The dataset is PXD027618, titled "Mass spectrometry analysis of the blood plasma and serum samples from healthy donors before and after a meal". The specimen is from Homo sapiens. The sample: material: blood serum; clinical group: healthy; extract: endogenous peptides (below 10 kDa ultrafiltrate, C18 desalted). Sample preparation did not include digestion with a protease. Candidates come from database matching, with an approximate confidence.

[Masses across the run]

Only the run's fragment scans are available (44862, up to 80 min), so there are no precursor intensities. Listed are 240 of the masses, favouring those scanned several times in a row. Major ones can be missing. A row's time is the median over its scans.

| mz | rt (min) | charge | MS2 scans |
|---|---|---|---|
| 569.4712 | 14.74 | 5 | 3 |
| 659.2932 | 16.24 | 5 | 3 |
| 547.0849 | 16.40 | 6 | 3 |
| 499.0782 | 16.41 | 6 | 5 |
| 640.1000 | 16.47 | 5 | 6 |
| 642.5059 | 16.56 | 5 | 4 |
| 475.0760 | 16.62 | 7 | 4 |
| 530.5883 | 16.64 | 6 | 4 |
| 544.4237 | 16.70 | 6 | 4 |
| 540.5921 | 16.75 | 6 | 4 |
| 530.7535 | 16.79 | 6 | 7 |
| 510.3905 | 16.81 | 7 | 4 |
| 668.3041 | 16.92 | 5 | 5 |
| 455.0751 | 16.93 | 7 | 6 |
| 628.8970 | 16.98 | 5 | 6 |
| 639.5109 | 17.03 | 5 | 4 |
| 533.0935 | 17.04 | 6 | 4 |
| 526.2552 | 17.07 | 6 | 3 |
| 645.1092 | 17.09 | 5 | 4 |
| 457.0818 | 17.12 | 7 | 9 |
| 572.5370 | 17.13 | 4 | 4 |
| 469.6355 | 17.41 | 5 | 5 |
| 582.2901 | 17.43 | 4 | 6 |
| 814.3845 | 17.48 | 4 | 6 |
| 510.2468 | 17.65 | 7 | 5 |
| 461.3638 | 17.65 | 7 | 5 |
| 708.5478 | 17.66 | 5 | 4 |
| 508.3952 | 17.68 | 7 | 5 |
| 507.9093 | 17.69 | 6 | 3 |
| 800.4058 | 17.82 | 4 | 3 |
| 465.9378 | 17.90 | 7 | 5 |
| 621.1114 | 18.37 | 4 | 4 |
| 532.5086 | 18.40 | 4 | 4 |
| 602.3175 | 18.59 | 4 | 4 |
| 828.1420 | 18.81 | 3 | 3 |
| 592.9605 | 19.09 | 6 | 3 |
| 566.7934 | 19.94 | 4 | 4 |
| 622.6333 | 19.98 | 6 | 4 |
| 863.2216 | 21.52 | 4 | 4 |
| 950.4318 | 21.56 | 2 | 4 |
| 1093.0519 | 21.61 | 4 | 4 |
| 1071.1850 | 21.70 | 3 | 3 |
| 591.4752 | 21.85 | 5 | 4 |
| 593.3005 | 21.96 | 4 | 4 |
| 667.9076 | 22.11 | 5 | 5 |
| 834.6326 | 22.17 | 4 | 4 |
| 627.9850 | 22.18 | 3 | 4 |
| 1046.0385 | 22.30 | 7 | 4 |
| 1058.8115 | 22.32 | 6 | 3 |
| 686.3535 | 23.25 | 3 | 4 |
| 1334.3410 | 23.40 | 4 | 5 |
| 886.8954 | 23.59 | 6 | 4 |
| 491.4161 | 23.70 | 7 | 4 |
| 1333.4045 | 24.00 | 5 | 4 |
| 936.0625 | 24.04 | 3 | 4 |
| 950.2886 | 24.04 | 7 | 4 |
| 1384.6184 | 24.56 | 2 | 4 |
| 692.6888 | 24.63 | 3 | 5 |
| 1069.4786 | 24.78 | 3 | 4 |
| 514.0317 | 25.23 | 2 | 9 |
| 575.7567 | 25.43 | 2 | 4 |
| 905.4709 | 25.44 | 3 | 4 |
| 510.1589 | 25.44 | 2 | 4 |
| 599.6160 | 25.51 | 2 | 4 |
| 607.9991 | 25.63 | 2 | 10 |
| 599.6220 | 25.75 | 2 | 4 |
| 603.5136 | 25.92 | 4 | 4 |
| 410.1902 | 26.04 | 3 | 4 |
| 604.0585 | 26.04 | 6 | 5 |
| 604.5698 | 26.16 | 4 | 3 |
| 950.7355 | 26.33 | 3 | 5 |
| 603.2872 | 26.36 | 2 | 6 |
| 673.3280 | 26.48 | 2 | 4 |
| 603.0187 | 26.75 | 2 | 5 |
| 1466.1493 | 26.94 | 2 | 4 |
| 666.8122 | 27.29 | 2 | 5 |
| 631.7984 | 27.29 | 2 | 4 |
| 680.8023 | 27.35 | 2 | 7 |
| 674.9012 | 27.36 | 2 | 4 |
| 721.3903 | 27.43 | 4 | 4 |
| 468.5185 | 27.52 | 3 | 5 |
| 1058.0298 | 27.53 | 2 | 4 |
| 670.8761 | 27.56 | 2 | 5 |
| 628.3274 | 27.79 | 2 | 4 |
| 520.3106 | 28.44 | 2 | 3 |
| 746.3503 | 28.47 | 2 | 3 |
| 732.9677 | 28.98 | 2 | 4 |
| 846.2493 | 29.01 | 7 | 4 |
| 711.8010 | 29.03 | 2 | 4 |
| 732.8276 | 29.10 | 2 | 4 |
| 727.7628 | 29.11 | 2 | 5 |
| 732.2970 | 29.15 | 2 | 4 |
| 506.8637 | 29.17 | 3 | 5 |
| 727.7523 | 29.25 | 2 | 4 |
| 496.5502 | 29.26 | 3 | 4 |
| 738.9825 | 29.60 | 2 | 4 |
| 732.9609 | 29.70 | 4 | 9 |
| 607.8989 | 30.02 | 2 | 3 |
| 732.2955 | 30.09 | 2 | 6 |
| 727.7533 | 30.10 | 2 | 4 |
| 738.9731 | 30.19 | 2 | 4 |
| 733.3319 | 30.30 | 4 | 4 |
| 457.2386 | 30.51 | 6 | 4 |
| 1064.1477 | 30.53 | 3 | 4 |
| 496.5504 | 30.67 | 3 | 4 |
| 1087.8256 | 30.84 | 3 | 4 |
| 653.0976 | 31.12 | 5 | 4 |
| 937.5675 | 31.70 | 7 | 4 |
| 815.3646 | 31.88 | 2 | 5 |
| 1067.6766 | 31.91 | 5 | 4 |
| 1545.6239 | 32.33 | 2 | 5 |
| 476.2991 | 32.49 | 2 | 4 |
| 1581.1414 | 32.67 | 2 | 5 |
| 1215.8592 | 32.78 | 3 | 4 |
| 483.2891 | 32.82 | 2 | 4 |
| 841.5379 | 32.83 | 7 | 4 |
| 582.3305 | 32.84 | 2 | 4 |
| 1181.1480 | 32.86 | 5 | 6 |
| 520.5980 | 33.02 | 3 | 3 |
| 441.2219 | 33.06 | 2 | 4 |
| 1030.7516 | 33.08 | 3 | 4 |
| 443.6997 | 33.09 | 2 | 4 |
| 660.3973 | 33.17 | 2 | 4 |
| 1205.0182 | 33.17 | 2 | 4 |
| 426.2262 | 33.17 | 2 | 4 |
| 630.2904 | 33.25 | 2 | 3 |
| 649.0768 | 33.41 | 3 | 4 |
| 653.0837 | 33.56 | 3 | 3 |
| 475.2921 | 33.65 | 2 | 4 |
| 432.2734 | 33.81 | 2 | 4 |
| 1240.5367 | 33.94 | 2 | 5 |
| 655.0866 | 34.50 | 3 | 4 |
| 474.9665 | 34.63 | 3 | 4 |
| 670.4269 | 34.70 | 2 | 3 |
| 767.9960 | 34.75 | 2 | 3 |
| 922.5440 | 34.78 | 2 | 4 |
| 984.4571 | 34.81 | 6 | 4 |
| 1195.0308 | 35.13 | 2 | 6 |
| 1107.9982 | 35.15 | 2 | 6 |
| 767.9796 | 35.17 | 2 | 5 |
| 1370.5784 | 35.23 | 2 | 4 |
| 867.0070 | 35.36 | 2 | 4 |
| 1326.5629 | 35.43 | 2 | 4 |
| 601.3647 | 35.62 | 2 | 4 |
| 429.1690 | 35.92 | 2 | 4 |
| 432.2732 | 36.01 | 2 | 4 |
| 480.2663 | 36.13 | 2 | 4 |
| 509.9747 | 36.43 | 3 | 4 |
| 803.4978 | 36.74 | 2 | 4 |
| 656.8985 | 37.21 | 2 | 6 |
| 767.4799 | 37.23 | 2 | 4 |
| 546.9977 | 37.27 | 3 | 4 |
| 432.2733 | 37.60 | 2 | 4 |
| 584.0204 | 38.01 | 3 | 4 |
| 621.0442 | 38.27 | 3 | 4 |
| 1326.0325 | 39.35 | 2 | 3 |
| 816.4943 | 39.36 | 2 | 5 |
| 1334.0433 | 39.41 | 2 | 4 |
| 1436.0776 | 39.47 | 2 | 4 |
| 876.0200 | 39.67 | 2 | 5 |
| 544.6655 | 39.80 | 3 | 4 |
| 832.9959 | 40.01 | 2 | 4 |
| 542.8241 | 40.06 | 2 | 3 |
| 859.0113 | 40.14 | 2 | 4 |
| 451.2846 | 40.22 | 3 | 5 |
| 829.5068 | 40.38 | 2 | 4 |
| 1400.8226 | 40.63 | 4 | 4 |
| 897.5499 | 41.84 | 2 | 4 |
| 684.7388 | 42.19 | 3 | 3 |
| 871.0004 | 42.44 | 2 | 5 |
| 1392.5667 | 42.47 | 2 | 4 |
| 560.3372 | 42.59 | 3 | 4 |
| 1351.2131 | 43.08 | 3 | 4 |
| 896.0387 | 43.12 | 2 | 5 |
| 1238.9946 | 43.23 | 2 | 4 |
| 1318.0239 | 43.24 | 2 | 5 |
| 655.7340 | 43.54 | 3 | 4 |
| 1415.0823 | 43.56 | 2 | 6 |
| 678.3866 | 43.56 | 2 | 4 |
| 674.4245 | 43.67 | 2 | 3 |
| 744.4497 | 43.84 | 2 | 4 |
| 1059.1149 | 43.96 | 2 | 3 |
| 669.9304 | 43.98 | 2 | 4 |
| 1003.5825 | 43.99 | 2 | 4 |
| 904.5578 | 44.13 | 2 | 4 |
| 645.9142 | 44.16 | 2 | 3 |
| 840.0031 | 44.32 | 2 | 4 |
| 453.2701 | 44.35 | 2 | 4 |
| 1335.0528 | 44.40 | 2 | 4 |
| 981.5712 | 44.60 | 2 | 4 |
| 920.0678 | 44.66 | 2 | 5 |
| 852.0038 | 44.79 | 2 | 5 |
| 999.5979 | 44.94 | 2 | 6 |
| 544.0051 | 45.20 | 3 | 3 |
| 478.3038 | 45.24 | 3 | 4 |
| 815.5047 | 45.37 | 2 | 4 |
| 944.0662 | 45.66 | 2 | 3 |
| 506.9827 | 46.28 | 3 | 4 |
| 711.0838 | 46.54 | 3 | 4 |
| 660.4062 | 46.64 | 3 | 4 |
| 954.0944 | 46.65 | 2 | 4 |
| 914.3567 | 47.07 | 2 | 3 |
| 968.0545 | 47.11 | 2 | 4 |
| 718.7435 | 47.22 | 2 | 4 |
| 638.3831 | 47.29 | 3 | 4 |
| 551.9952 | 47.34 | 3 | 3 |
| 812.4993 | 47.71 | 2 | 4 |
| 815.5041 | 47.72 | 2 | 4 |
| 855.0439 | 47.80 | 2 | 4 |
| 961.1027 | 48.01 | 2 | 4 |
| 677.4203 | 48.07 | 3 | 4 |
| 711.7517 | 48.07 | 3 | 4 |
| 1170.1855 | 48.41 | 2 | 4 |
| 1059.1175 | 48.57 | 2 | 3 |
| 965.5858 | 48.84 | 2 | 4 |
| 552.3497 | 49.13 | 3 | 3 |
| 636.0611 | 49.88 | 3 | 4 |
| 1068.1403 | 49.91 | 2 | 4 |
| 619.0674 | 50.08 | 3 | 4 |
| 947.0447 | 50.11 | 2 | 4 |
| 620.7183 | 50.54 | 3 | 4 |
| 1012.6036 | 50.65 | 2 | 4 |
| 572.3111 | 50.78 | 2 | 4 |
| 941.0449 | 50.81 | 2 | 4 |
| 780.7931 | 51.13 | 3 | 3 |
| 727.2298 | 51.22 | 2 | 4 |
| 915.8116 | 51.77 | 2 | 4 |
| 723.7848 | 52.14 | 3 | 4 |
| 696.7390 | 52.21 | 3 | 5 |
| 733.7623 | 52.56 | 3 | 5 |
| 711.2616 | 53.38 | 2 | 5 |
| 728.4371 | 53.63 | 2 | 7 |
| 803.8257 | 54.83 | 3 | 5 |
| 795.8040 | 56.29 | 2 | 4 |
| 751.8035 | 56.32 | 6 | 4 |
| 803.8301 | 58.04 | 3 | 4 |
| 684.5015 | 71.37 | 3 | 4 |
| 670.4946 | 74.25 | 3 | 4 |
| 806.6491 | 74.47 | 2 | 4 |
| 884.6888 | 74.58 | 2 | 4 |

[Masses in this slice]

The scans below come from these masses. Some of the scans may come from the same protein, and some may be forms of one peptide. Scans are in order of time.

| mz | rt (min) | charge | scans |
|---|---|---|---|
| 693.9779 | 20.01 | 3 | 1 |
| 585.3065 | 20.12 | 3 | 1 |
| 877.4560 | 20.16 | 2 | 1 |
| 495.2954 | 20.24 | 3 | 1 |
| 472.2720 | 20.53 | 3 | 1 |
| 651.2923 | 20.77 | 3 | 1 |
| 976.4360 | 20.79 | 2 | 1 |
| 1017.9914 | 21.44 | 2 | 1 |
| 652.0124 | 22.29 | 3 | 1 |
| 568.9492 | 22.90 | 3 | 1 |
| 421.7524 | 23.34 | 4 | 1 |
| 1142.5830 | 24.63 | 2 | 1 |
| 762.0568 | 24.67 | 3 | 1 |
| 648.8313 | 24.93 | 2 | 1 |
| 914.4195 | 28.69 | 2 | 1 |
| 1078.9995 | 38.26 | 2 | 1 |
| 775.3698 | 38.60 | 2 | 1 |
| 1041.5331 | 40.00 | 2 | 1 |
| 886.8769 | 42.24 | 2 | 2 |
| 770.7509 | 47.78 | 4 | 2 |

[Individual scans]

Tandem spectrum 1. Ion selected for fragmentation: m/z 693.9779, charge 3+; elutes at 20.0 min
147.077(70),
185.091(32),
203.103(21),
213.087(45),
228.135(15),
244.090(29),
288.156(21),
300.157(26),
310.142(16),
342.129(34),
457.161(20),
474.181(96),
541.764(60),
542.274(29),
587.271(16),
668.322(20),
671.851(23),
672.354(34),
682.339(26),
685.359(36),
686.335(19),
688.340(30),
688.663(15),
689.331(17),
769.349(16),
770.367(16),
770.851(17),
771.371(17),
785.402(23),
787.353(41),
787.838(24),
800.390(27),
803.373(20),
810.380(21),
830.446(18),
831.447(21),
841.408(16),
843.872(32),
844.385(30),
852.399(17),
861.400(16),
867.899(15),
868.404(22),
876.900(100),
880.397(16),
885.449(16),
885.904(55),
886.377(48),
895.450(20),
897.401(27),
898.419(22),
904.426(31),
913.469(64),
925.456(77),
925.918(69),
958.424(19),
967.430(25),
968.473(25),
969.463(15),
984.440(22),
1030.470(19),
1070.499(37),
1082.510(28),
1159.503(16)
First choice: ETYLSRGDSSSSQRTDYQ [good, 90%]
From: Multimerin-1 (MMRN1, Q13201)
Explained peaks: [(147.077, "y1"), (203.103, "a2"), (213.087, "b2-H2O"), (310.142, "y2"), (769.349, "b14-NH3++"), (787.353, "y14++"), (810.380, "y6"), (843.872, "y15++"), (876.900, "b16-H2O++"), (880.397, "y7-NH3"), (885.904, "b16++"), (897.401, "y7"), (904.426, "b8-H2O"), (958.424, "b17-H2O++"), (967.430, "b17++"), (984.440, "y8")]

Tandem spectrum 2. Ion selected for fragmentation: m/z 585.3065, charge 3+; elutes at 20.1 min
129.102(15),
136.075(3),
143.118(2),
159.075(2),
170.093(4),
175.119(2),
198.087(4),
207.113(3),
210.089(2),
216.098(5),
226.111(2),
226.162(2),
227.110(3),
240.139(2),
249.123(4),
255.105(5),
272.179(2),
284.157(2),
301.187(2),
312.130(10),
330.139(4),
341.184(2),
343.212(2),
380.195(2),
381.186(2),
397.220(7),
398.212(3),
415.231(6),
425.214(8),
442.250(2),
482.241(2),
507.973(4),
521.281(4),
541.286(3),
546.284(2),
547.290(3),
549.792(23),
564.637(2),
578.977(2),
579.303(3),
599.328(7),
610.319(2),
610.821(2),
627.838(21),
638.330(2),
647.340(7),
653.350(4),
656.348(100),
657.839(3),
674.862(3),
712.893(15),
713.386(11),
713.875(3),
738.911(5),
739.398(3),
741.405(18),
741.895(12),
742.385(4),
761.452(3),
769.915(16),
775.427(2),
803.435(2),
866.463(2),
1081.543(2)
First choice: GGTGGIGGVGGTGGVGNRAPR [firm, 99%]
From: Multimerin-1 (MMRN1, Q13201)
Explained peaks: [(159.075, "internal GT"), (175.119, "y1"), (198.087, "b3-H2O"), (216.098, "b3"), (255.105, "b4-H2O"), (312.130, "b5-H2O"), (330.139, "b5"), (343.212, "y3"), (425.214, "b6-H2O"), (442.250, "y9++"), (482.241, "b7-H2O"), (521.281, "y11++"), (541.286, "y12-NH3++"), (549.792, "y12++"), (579.303, "parent-H2O+++"), (599.328, "y13++"), (627.838, "y14++"), (638.330, "b9-H2O"), (647.340, "y15-H2O++"), (653.350, "y6-NH3"), (656.348, "b9"), (712.893, "y16++"), (741.405, "y17++"), (769.915, "y18++"), (866.463, "y9-NH3"), (1081.543, "y12-NH3")]

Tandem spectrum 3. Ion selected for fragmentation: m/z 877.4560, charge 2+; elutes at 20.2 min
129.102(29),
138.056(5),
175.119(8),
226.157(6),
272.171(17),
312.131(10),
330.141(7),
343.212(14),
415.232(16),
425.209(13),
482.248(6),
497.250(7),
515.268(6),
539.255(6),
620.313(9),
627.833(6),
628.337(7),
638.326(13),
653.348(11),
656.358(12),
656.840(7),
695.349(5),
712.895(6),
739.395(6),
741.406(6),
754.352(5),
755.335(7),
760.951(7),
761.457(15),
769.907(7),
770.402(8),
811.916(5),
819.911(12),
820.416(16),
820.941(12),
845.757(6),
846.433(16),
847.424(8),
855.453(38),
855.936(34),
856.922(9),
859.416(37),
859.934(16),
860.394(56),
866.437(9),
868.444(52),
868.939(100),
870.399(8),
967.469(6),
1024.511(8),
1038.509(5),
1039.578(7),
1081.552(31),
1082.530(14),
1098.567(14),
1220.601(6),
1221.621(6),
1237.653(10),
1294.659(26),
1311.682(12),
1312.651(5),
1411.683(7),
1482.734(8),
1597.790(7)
The same neutral mass as scan 2, at another charge and at about the same time. Recurring here: that scan's b5, y1, y3, y14++, y16++, y17++ and y18++.
First choice: GGTGGIGGVGGTGGVGNRAPR [good, 90%]
From: Multimerin-1 (MMRN1, Q13201)
Explained peaks: [(175.119, "y1"), (272.171, "y2"), (312.131, "b5-H2O"), (330.141, "b5"), (343.212, "y3"), (425.209, "b6-H2O"), (539.255, "b8-H2O"), (627.833, "y14++"), (628.337, "y14++ 13C"), (638.326, "b9-H2O"), (653.348, "y6-NH3"), (656.358, "y15++"), (695.349, "b10-H2O"), (712.895, "y16++"), (741.406, "y17++"), (769.907, "y18++"), (770.402, "y18++ 13C"), (811.916, "y19-NH3++"), (868.444, "parent-H2O++"), (868.939, "parent-NH3++"), (967.469, "b14-H2O"), (1024.511, "y11-NH3"), (1081.552, "y12-NH3"), (1098.567, "y12"), (1237.653, "y14-NH3"), (1294.659, "y15-NH3"), (1311.682, "y15"), (1411.683, "b18"), (1482.734, "b19")]

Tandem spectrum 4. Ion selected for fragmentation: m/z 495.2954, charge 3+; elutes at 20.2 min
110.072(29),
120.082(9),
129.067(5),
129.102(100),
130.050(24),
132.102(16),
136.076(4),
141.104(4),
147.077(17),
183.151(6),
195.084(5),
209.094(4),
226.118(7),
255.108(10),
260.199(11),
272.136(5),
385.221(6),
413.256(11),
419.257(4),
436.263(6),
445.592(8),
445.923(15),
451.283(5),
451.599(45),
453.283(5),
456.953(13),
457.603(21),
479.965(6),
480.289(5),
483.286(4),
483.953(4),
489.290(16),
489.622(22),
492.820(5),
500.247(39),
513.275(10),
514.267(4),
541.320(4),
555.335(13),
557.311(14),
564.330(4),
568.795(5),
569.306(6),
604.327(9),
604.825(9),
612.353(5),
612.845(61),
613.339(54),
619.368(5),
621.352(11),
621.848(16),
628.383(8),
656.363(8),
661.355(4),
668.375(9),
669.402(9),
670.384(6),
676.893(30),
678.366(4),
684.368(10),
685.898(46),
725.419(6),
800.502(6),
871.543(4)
First choice: DRIDIANARAKKL [firm, 99%]
From: Synaptosomal-associated protein 23 (SNAP23, O00161)
Explained peaks: [(132.102, "y1"), (255.108, "b2-NH3"), (260.199, "y2"), (272.136, "b2"), (385.221, "b3"), (456.953, "y12+++"), (489.290, "parent-H2O+++"), (489.622, "parent-NH3+++"), (492.820, "y9++"), (500.247, "b4"), (513.275, "b9++"), (604.327, "b11-NH3++"), (604.825, "b11-NH3++ 13C"), (612.845, "b11++"), (668.375, "b12-NH3++"), (676.893, "b12++"), (684.368, "b6"), (871.543, "y8")]

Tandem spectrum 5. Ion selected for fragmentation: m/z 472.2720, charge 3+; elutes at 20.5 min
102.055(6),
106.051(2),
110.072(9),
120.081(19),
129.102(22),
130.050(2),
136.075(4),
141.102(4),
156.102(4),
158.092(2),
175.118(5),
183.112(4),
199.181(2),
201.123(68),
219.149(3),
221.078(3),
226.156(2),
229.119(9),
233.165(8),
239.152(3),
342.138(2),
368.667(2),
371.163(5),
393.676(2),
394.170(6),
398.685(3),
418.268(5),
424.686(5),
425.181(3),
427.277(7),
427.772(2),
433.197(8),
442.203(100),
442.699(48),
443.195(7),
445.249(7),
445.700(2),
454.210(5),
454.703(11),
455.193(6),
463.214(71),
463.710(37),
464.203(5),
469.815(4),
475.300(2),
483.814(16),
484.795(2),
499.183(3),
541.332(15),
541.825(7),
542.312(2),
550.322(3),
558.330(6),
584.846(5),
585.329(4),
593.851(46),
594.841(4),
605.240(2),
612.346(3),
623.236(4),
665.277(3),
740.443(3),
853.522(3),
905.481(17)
First choice: DIANARAKKLIDS [firm, 99%]
From: Synaptosomal-associated protein 23 (SNAP23, O00161)
Explained peaks: [(106.051, "y1"), (201.123, "a2"), (221.078, "y2"), (229.119, "b2"), (427.277, "internal ARAK"), (484.795, "b9++"), (541.332, "b10++"), (558.330, "y10++"), (584.846, "y11-H2O++"), (585.329, "y11-NH3++"), (593.851, "y11++")]

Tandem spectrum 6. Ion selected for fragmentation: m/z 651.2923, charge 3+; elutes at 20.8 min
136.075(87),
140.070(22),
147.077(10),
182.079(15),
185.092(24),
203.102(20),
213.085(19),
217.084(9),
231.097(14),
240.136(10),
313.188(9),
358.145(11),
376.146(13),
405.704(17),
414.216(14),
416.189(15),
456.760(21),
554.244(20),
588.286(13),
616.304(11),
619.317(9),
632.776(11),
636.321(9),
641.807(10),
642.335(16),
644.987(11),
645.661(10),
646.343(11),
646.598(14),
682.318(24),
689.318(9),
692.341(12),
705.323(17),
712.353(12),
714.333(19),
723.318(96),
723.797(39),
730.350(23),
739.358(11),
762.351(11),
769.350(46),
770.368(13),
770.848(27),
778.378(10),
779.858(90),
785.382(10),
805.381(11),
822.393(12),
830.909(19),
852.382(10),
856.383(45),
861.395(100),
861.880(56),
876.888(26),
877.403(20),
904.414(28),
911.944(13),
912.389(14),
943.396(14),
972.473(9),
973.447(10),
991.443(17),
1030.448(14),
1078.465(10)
Relative to scan 1, this peptide measures about 128.06 Da lighter. Shifted by that mass, divided by the ion's charge: scan 1's y2 to 182.079 (y1 here), y6 to 682.318 (y5 here), y7 to 769.350 (y6 here), y8 to 856.383 (y7 here), y14++ to 723.318 (y13++ here).
First choice: ETYLSRGDSSSSQRTDY [firm, 99%]
From: Multimerin-1 (MMRN1, Q13201)
Explained peaks: [(136.075, "imm. Y"), (182.079, "y1"), (203.102, "a2"), (213.085, "b2-H2O"), (217.084, "internal TD"), (231.097, "b2"), (376.146, "b3-H2O"), (416.189, "internal SRGD"), (682.318, "y5"), (723.318, "y13++"), (769.350, "y6"), (770.848, "y14-H2O++"), (779.858, "y14++"), (852.382, "y15-H2O++"), (856.383, "y7"), (861.395, "y15++"), (876.888, "b16-H2O++"), (904.414, "b8-H2O"), (991.443, "b9-H2O"), (1030.448, "y9")]

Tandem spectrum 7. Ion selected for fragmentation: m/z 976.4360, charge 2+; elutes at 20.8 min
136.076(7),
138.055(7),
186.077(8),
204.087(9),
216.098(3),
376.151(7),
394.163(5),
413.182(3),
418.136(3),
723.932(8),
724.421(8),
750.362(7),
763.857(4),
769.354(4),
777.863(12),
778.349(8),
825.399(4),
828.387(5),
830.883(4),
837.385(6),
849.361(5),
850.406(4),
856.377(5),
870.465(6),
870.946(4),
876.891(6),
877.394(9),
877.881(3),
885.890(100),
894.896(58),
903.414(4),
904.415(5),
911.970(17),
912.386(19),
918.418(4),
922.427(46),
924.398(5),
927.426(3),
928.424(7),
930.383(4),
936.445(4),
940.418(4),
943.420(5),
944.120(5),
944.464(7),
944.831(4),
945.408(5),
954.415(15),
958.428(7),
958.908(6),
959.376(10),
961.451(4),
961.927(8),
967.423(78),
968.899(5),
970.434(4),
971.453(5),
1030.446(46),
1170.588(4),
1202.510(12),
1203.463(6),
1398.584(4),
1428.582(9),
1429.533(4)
The same neutral mass as scan 6, at another charge and at about the same time. The peaks in common include scan 6's y6, y7 and y9.
First choice: ETYLSRGDSSSSQRTDY [firm, 99%]
From: Multimerin-1 (MMRN1, Q13201)
Explained peaks: [(136.076, "imm. Y"), (216.098, "internal SQ"), (376.151, "b3-H2O"), (394.163, "b3"), (769.354, "y6"), (777.863, "b14++"), (828.387, "b15++"), (856.377, "y7"), (876.891, "b16-H2O++"), (877.394, "b16-NH3++"), (885.890, "b16++"), (903.414, "y16-NH3++"), (904.415, "b8-H2O"), (922.427, "b8"), (943.420, "y8"), (967.423, "parent-H2O++"), (1030.446, "y9"), (1202.510, "y11"), (1428.582, "y13-NH3")]

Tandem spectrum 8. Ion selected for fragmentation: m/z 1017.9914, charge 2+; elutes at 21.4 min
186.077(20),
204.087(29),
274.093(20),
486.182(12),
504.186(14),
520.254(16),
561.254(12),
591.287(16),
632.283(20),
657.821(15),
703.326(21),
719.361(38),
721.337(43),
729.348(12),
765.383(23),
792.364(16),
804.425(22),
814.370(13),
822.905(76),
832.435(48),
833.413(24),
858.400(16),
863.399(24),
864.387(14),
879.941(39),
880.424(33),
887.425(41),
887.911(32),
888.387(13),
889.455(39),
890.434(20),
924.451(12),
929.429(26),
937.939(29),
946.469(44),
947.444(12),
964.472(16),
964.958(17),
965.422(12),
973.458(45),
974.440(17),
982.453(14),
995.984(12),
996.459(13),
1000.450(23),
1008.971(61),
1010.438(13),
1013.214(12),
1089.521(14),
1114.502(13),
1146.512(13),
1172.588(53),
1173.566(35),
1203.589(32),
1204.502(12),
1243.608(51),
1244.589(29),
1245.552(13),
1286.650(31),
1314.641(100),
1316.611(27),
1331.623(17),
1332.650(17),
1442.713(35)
First choice: FESRAQLGGPEAAKSDETAA [firm, 99%]
From: Heat shock protein beta-1 (HSPB1, P04792)
Explained peaks: [(520.254, "b4"), (591.287, "b5"), (657.821, "b13++"), (703.326, "y7-H2O"), (719.361, "b6"), (721.337, "y7"), (765.383, "b15++"), (792.364, "y8"), (822.905, "b16++"), (832.435, "b7"), (863.399, "y9"), (879.941, "y18++"), (887.425, "b17++"), (889.455, "b8"), (929.429, "b9-NH3"), (937.939, "b18++"), (946.469, "b9"), (964.472, "b19-H2O++"), (964.958, "b19-NH3++"), (973.458, "b19++"), (974.440, "y10-H2O"), (1008.971, "parent-H2O++"), (1089.521, "y11"), (1146.512, "y12"), (1172.588, "b11"), (1243.608, "b12"), (1286.650, "a13"), (1314.641, "b13"), (1316.611, "y14"), (1442.713, "b14")]

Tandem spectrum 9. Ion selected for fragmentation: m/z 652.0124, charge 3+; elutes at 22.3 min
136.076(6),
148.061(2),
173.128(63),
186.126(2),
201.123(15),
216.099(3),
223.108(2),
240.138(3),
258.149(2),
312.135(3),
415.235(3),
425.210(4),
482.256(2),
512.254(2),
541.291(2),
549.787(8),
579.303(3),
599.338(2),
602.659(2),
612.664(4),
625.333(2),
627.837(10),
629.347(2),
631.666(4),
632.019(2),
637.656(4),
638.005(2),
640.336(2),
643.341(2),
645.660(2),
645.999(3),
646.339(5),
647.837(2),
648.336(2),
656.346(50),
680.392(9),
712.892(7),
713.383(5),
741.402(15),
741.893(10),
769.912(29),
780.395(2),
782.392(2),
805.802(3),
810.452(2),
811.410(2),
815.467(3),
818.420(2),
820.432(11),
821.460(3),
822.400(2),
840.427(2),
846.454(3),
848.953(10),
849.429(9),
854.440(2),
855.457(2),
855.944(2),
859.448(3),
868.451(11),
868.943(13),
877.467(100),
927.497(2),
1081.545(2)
Compared with scan 2, the neutral mass is about 200.12 Da heavier. Shared peaks include that scan's y12++, y13++, y14++, y16++, y17++ and y18++.
First choice: TVGGTGGIGGVGGTGGVGNRAPR [good, 90%]
From: Multimerin-1 (MMRN1, Q13201)
Explained peaks: [(173.128, "a2"), (201.123, "b2"), (216.099, "internal GGT"), (240.138, "b3-H2O"), (258.149, "b3"), (512.254, "b7-H2O"), (549.787, "y12++"), (599.338, "y13++"), (625.333, "b8-H2O"), (627.837, "y14++"), (643.341, "b8"), (645.999, "parent-H2O+++"), (646.339, "parent-NH3+++"), (647.837, "y15-NH3++"), (648.336, "y15-NH3++ 13C"), (656.346, "y15++"), (712.892, "y16++"), (741.402, "y17++"), (769.912, "y18++"), (820.432, "y19++"), (840.427, "y20-NH3++"), (848.953, "y20++"), (868.451, "y21-H2O++"), (868.943, "y21-NH3++"), (877.467, "y21++"), (1081.545, "y12-NH3")]

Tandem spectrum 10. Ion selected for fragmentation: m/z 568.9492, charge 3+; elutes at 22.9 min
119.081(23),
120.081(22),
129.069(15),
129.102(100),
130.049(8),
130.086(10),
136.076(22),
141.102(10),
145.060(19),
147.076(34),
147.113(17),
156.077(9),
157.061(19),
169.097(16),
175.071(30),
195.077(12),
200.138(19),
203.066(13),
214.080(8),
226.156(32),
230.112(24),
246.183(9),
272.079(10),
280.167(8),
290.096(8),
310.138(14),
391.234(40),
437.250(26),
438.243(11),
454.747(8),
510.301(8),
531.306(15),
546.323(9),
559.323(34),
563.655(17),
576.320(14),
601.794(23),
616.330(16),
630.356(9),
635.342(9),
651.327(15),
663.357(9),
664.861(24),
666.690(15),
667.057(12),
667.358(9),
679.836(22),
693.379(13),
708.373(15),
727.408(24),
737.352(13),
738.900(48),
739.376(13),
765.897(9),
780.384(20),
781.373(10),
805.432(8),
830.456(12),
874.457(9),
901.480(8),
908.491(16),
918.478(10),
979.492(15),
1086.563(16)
First choice: SSDSPPRPQPAFKYQ [firm, 99%]
From: Reticulon-4 (RTN4, Q9NQC3)
Explained peaks: [(120.081, "imm. F"), (130.049, "y1-NH3"), (136.076, "imm. Y"), (147.076, "y1"), (157.061, "b2-H2O"), (175.071, "b2"), (290.096, "b3"), (310.138, "y2"), (438.243, "y3"), (576.320, "internal PPRPQ"), (616.330, "y10++"), (664.861, "y11++"), (708.373, "y12++"), (765.897, "y13++")]
Another precursor seems to contribute: TQPRGPPASSPAPAPKF, charge 3, m/z 569.31; its peaks: b2 230.112, y3 391.234, y5 559.323, y6 630.356, y7 727.408, b8 805.432, y9 901.480, b10 979.492

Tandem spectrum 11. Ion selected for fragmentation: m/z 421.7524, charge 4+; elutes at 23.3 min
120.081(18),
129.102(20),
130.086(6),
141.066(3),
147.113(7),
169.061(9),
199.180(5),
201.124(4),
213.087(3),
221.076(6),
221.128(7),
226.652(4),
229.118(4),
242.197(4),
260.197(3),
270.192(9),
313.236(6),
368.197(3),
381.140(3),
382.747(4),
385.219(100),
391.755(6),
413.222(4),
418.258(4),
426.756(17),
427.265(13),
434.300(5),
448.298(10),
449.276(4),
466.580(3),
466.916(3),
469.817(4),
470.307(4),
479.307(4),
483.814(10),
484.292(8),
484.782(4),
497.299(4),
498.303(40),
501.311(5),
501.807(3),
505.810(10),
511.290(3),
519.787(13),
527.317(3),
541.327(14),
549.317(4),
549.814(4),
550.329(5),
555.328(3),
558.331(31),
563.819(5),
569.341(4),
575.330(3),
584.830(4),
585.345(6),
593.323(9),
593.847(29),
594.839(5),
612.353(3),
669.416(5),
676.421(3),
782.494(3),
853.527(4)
Relative to scan 5, the neutral mass is about 269.19 Da heavier. The peaks in common include scan 5's y2, y10++ and y11++. Moved by the same mass: scan 5's b2 to 498.303 (b4 here).
First choice: RIDIANARAKKLIDS [firm, 99%]
From: Synaptosomal-associated protein 23 (SNAP23, O00161)
Explained peaks: [(201.124, "internal ID-CO"), (221.076, "y2"), (229.118, "internal ID"), (242.197, "a2"), (270.192, "b2"), (385.219, "b3"), (413.222, "internal ANAR"), (470.307, "a4"), (498.303, "b4"), (501.311, "y9++"), (549.814, "y10-NH3++"), (555.328, "b10++"), (558.331, "y10++"), (569.341, "b5"), (593.847, "y11++")]

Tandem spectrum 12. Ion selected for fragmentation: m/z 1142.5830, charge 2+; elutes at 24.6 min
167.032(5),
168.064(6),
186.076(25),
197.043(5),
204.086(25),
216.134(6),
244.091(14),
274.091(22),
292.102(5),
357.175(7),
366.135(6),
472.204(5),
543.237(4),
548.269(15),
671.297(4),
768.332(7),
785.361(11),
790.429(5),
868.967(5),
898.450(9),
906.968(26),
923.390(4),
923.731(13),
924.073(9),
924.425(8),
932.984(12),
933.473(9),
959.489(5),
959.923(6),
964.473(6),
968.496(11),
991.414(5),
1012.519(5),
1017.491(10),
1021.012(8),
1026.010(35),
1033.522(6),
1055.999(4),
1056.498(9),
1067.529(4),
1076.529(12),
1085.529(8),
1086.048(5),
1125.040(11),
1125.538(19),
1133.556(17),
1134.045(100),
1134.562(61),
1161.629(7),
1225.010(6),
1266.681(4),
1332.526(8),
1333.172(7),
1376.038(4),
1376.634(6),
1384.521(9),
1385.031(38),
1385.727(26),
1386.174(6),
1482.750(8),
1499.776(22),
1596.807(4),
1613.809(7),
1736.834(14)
First choice: NEIDAQNPQIKRITDKADTN [firm, 99%]
From: Synaptosomal-associated protein 23 (SNAP23, O00161)
Explained peaks: [(244.091, "b2"), (357.175, "b3"), (472.204, "b4"), (543.237, "b5"), (548.269, "y5"), (671.297, "b6"), (868.967, "b15++"), (906.968, "y16++"), (932.984, "b16++"), (1012.519, "y18-NH3++"), (1026.010, "b18++"), (1033.522, "y9"), (1067.529, "b19-H2O++"), (1133.556, "parent-H2O++"), (1134.045, "parent-NH3++"), (1161.629, "y10"), (1385.727, "y12-NH3"), (1596.807, "y14-NH3")]

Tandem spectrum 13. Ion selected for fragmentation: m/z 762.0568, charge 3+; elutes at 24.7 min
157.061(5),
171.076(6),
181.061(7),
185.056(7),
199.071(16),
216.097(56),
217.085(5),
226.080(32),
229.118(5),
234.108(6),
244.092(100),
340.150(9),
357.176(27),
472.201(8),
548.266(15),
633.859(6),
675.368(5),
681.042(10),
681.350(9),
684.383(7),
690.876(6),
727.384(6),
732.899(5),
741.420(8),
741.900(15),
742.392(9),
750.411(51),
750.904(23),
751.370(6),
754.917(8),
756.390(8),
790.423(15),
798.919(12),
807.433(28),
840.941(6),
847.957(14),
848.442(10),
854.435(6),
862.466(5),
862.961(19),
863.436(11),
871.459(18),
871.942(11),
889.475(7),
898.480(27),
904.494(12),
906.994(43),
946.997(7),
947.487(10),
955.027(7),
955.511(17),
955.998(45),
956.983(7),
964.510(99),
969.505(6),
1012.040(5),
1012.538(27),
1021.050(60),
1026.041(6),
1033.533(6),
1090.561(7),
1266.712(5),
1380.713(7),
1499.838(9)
The same neutral mass as scan 12, in a different charge state and at about the same time. The peaks in common include scan 12's b2, b3, b4, y5 and y9.
First choice: NEIDAQNPQIKRITDKADTN [good, 90%]
From: Synaptosomal-associated protein 23 (SNAP23, O00161)
Explained peaks: [(216.097, "a2"), (217.085, "y2-NH3"), (226.080, "b2-H2O"), (229.118, "internal ID"), (234.108, "y2"), (244.092, "b2"), (340.150, "b3-NH3"), (357.176, "b3"), (472.201, "b4"), (548.266, "y5"), (741.420, "y13-H2O++"), (741.900, "y13-NH3++"), (750.411, "y13++"), (756.390, "parent-NH3+++"), (798.919, "y14-NH3++"), (807.433, "y14++"), (862.466, "y15-H2O++"), (862.961, "y15-NH3++"), (871.459, "y15++"), (898.480, "y16-NH3++"), (906.994, "y16++"), (955.998, "y17-NH3++"), (964.510, "y17++"), (1012.040, "y18-H2O++"), (1012.538, "y18-NH3++"), (1021.050, "y18++"), (1026.041, "b18++"), (1033.533, "y9"), (1499.838, "y13")]

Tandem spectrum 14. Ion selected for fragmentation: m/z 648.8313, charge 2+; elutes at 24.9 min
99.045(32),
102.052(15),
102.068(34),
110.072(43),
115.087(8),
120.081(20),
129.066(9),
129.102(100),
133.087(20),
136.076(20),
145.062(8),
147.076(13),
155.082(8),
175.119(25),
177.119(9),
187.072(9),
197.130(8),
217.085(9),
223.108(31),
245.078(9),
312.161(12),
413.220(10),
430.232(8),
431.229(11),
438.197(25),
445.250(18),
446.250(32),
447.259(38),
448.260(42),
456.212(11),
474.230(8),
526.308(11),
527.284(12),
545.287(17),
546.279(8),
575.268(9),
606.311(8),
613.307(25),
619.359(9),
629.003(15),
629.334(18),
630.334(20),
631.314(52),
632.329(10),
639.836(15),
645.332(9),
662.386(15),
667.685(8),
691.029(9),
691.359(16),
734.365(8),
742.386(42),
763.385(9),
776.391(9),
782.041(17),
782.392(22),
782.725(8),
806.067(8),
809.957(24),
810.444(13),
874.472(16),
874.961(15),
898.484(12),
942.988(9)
First choice: [Gln->pyro-Glu]-QLSSGVSEIRHT [firm, 99%]
From: Heat shock protein beta-1 (HSPB1, P04792)
Explained peaks: [(110.072, "imm. H"), (197.130, "a2"), (312.161, "b3"), (413.220, "y3"), (438.197, "b5-H2O"), (456.212, "b5"), (526.308, "y4"), (639.836, "parent-H2O++"), (742.386, "y6"), (898.484, "y8")]

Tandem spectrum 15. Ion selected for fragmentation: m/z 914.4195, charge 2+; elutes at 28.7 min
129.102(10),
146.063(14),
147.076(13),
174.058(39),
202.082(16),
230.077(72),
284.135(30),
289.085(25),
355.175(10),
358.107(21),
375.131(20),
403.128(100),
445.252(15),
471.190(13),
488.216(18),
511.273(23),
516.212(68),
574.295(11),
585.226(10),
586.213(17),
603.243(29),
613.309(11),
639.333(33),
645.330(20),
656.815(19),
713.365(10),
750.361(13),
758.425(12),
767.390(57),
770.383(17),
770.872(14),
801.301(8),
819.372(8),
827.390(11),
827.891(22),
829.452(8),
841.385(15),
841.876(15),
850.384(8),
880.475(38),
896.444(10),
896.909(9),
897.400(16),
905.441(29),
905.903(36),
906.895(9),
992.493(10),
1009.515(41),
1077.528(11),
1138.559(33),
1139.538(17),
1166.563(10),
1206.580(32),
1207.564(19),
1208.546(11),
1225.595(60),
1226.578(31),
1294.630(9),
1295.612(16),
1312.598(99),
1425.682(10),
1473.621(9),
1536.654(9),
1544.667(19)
First choice: [Acetyl]-MDNLSSEEIQQRAHQ [firm, 99%]
From: Synaptosomal-associated protein 23 (SNAP23, O00161)
Explained peaks: [(146.063, "a1"), (147.076, "y1"), (174.058, "b1"), (202.082, "internal DN-CO"), (230.077, "internal DN"), (284.135, "y2"), (289.085, "b2"), (355.175, "y3"), (375.131, "a3"), (403.128, "b3"), (488.216, "a4"), (511.273, "y4"), (516.212, "b4"), (586.213, "b5-NH3"), (603.243, "b5"), (639.333, "y5"), (656.815, "y11++"), (750.361, "y6-NH3"), (767.390, "y6"), (770.383, "y13++"), (801.301, "b7-H2O"), (819.372, "y14-NH3++"), (827.891, "y14++"), (841.385, "b14++"), (880.475, "y7"), (905.903, "parent-NH3++"), (992.493, "y8-NH3"), (1009.515, "y8"), (1138.559, "y9"), (1225.595, "y10")]

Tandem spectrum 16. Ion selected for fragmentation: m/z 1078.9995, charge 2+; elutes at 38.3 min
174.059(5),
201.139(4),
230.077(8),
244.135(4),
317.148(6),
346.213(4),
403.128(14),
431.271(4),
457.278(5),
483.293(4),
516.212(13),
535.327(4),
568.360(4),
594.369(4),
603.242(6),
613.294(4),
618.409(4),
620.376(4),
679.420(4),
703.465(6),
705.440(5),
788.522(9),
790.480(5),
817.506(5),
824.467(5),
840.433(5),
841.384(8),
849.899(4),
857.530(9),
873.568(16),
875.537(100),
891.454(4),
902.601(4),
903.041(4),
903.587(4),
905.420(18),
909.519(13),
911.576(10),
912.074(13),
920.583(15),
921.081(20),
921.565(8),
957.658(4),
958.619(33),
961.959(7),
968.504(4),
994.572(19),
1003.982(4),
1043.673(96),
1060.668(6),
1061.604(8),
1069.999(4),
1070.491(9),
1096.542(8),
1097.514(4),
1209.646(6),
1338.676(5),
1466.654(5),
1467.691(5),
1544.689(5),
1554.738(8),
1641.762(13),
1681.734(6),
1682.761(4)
Compared with scan 15, this peptide measures about 329.16 Da heavier. Shared peaks include scan 15's b1, b3, b4, b5 and b14++. Shifted by that mass: that scan's y2 to 613.294 (y5 here), y4 to 840.433 (y7 here), y5 to 968.504 (y8 here), y6 to 1096.542 (y9 here), y7 to 1209.646 (y10 here).
First choice: [Acetyl]-MDNLSSEEIQQRAHQITD [firm, 99%]
From: Synaptosomal-associated protein 23 (SNAP23, O00161)
Explained peaks: [(174.059, "b1"), (403.128, "b3"), (516.212, "b4"), (603.242, "b5"), (613.294, "y5"), (840.433, "y7"), (841.384, "b14++"), (905.420, "b15++"), (961.959, "b16++"), (968.504, "y8"), (1003.982, "b17-NH3++"), (1069.999, "parent-H2O++"), (1070.491, "parent-NH3++"), (1096.542, "y9"), (1209.646, "y10"), (1338.676, "y11"), (1467.691, "y12"), (1544.689, "b13"), (1554.738, "y13"), (1641.762, "y14"), (1681.734, "b14")]

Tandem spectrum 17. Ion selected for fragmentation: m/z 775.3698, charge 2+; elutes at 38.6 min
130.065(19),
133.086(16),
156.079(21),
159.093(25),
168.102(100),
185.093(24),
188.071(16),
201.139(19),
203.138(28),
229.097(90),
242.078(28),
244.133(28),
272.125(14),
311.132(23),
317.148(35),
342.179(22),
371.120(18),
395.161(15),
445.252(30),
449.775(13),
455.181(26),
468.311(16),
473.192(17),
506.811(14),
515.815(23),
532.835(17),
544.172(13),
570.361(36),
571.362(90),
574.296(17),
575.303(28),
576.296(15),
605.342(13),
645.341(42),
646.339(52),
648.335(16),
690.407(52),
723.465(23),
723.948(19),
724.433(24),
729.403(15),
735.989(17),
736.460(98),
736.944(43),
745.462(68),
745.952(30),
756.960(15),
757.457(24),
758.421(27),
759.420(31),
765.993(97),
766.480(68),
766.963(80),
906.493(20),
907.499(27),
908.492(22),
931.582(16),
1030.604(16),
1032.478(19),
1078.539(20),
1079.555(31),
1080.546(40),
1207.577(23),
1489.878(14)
First choice: [Acetyl]-AASGSGMAQKTWELA [good, 90%]
From: COP9 signalosome complex subunit 5 (COPS5, Q92905)
Explained peaks: [(159.093, "imm. W"), (185.093, "b2"), (203.138, "y2"), (244.133, "a3"), (272.125, "b3"), (311.132, "b4-H2O"), (455.181, "b6-H2O"), (473.192, "b6"), (729.403, "y6-H2O"), (1032.478, "b11")]

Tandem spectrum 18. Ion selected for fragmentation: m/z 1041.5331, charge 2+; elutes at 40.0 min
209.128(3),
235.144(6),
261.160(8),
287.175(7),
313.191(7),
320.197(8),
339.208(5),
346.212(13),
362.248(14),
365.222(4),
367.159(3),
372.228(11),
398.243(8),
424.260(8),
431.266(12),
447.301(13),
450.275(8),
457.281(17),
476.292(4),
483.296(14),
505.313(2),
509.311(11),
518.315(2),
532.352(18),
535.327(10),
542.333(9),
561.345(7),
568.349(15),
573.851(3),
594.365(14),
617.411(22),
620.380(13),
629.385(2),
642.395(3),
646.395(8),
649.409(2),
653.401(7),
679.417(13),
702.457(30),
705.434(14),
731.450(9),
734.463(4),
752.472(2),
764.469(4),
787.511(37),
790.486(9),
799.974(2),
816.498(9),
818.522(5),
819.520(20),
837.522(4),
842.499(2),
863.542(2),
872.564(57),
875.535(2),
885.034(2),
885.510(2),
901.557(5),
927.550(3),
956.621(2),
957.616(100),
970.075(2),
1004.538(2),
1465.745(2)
First choice: LPPGVDPTQVSSSLSPEGTLT [tentative, 60%]
From: Heat shock protein beta-1 (HSPB1, P04792), if the peptide is right
Explained peaks: [(365.222, "b4"), (1004.538, "b10"), (1465.745, "b15")]

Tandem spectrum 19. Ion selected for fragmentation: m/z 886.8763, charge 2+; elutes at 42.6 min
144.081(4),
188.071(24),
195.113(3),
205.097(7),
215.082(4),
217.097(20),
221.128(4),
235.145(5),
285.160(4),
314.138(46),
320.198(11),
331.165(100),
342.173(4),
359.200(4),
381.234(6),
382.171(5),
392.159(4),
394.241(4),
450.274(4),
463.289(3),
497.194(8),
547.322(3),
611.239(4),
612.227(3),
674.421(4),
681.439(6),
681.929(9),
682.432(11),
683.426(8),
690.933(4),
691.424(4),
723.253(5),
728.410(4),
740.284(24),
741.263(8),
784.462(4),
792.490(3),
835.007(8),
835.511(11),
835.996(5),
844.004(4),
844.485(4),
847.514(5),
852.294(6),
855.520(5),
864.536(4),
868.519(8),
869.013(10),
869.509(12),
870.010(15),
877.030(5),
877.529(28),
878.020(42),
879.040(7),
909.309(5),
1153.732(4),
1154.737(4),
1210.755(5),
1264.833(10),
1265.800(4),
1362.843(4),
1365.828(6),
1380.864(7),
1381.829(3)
First choice: none found

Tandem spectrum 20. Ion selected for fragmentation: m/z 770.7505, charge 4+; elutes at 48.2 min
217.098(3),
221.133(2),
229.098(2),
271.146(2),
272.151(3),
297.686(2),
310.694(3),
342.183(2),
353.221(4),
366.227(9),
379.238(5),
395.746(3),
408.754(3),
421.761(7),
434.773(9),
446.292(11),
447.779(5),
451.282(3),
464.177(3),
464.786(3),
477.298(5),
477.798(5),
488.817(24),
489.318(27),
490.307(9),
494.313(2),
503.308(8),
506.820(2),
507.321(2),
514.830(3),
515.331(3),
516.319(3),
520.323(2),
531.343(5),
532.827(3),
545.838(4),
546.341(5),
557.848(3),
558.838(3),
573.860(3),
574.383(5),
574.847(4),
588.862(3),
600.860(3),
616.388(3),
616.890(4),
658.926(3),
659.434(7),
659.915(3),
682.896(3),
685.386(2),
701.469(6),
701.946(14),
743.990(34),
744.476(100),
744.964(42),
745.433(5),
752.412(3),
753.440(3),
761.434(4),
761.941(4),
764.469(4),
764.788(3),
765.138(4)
First choice: unknown

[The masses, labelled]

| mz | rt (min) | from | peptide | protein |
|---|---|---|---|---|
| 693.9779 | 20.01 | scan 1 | ETYLSRGDSSSSQRTDYQ | MMRN1 |
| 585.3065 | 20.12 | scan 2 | GGTGGIGGVGGTGGVGNRAPR | MMRN1 |
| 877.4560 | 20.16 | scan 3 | GGTGGIGGVGGTGGVGNRAPR | MMRN1 |
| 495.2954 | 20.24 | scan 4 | DRIDIANARAKKL | SNAP23 |
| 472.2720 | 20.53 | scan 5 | DIANARAKKLIDS | SNAP23 |
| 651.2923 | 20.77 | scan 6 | ETYLSRGDSSSSQRTDY | MMRN1 |
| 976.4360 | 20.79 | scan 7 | ETYLSRGDSSSSQRTDY | MMRN1 |
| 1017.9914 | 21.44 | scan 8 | FESRAQLGGPEAAKSDETAA | HSPB1 |
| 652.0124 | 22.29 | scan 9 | TVGGTGGIGGVGGTGGVGNRAPR | MMRN1 |
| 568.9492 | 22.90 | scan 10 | SSDSPPRPQPAFKYQ | RTN4 |
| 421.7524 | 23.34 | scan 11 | RIDIANARAKKLIDS | SNAP23 |
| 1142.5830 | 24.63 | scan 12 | NEIDAQNPQIKRITDKADTN | SNAP23 |
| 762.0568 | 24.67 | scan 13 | NEIDAQNPQIKRITDKADTN | SNAP23 |
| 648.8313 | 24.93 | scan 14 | [Gln->pyro-Glu]-QLSSGVSEIRHT | HSPB1 |
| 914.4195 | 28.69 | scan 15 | [Acetyl]-MDNLSSEEIQQRAHQ | SNAP23 |
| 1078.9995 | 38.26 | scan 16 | [Acetyl]-MDNLSSEEIQQRAHQITD | SNAP23 |
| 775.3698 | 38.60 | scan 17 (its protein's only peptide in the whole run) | [Acetyl]-AASGSGMAQKTWELA | COPS5 (rests on one peptide) |
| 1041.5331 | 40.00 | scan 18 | LPPGVDPTQVSSSLSPEGTLT (uncertain) | HSPB1, if the peptide is right |
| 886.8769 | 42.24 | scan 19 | unknown | - |
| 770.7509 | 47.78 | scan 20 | unknown | - |

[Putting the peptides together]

- Scans 1, 2, 3, 6, 7 and 9: 4 peptides of Multimerin-1 (MMRN1, Q13201). These scans cover residues 158-198 of its 1228 residues.
- Scans 4, 5, 11, 12, 13, 15 and 16: 6 peptides of Synaptosomal-associated protein 23 (SNAP23, O00161). These scans cover residues 1-18, 175-194 and 196-211 of its 211 residues.
- Scans 8 and 14: 2 peptides of Heat shock protein beta-1 (HSPB1, P04792). These scans cover residues 80-91 and 185-204 of its 205 residues. Scan 18 may belong here too.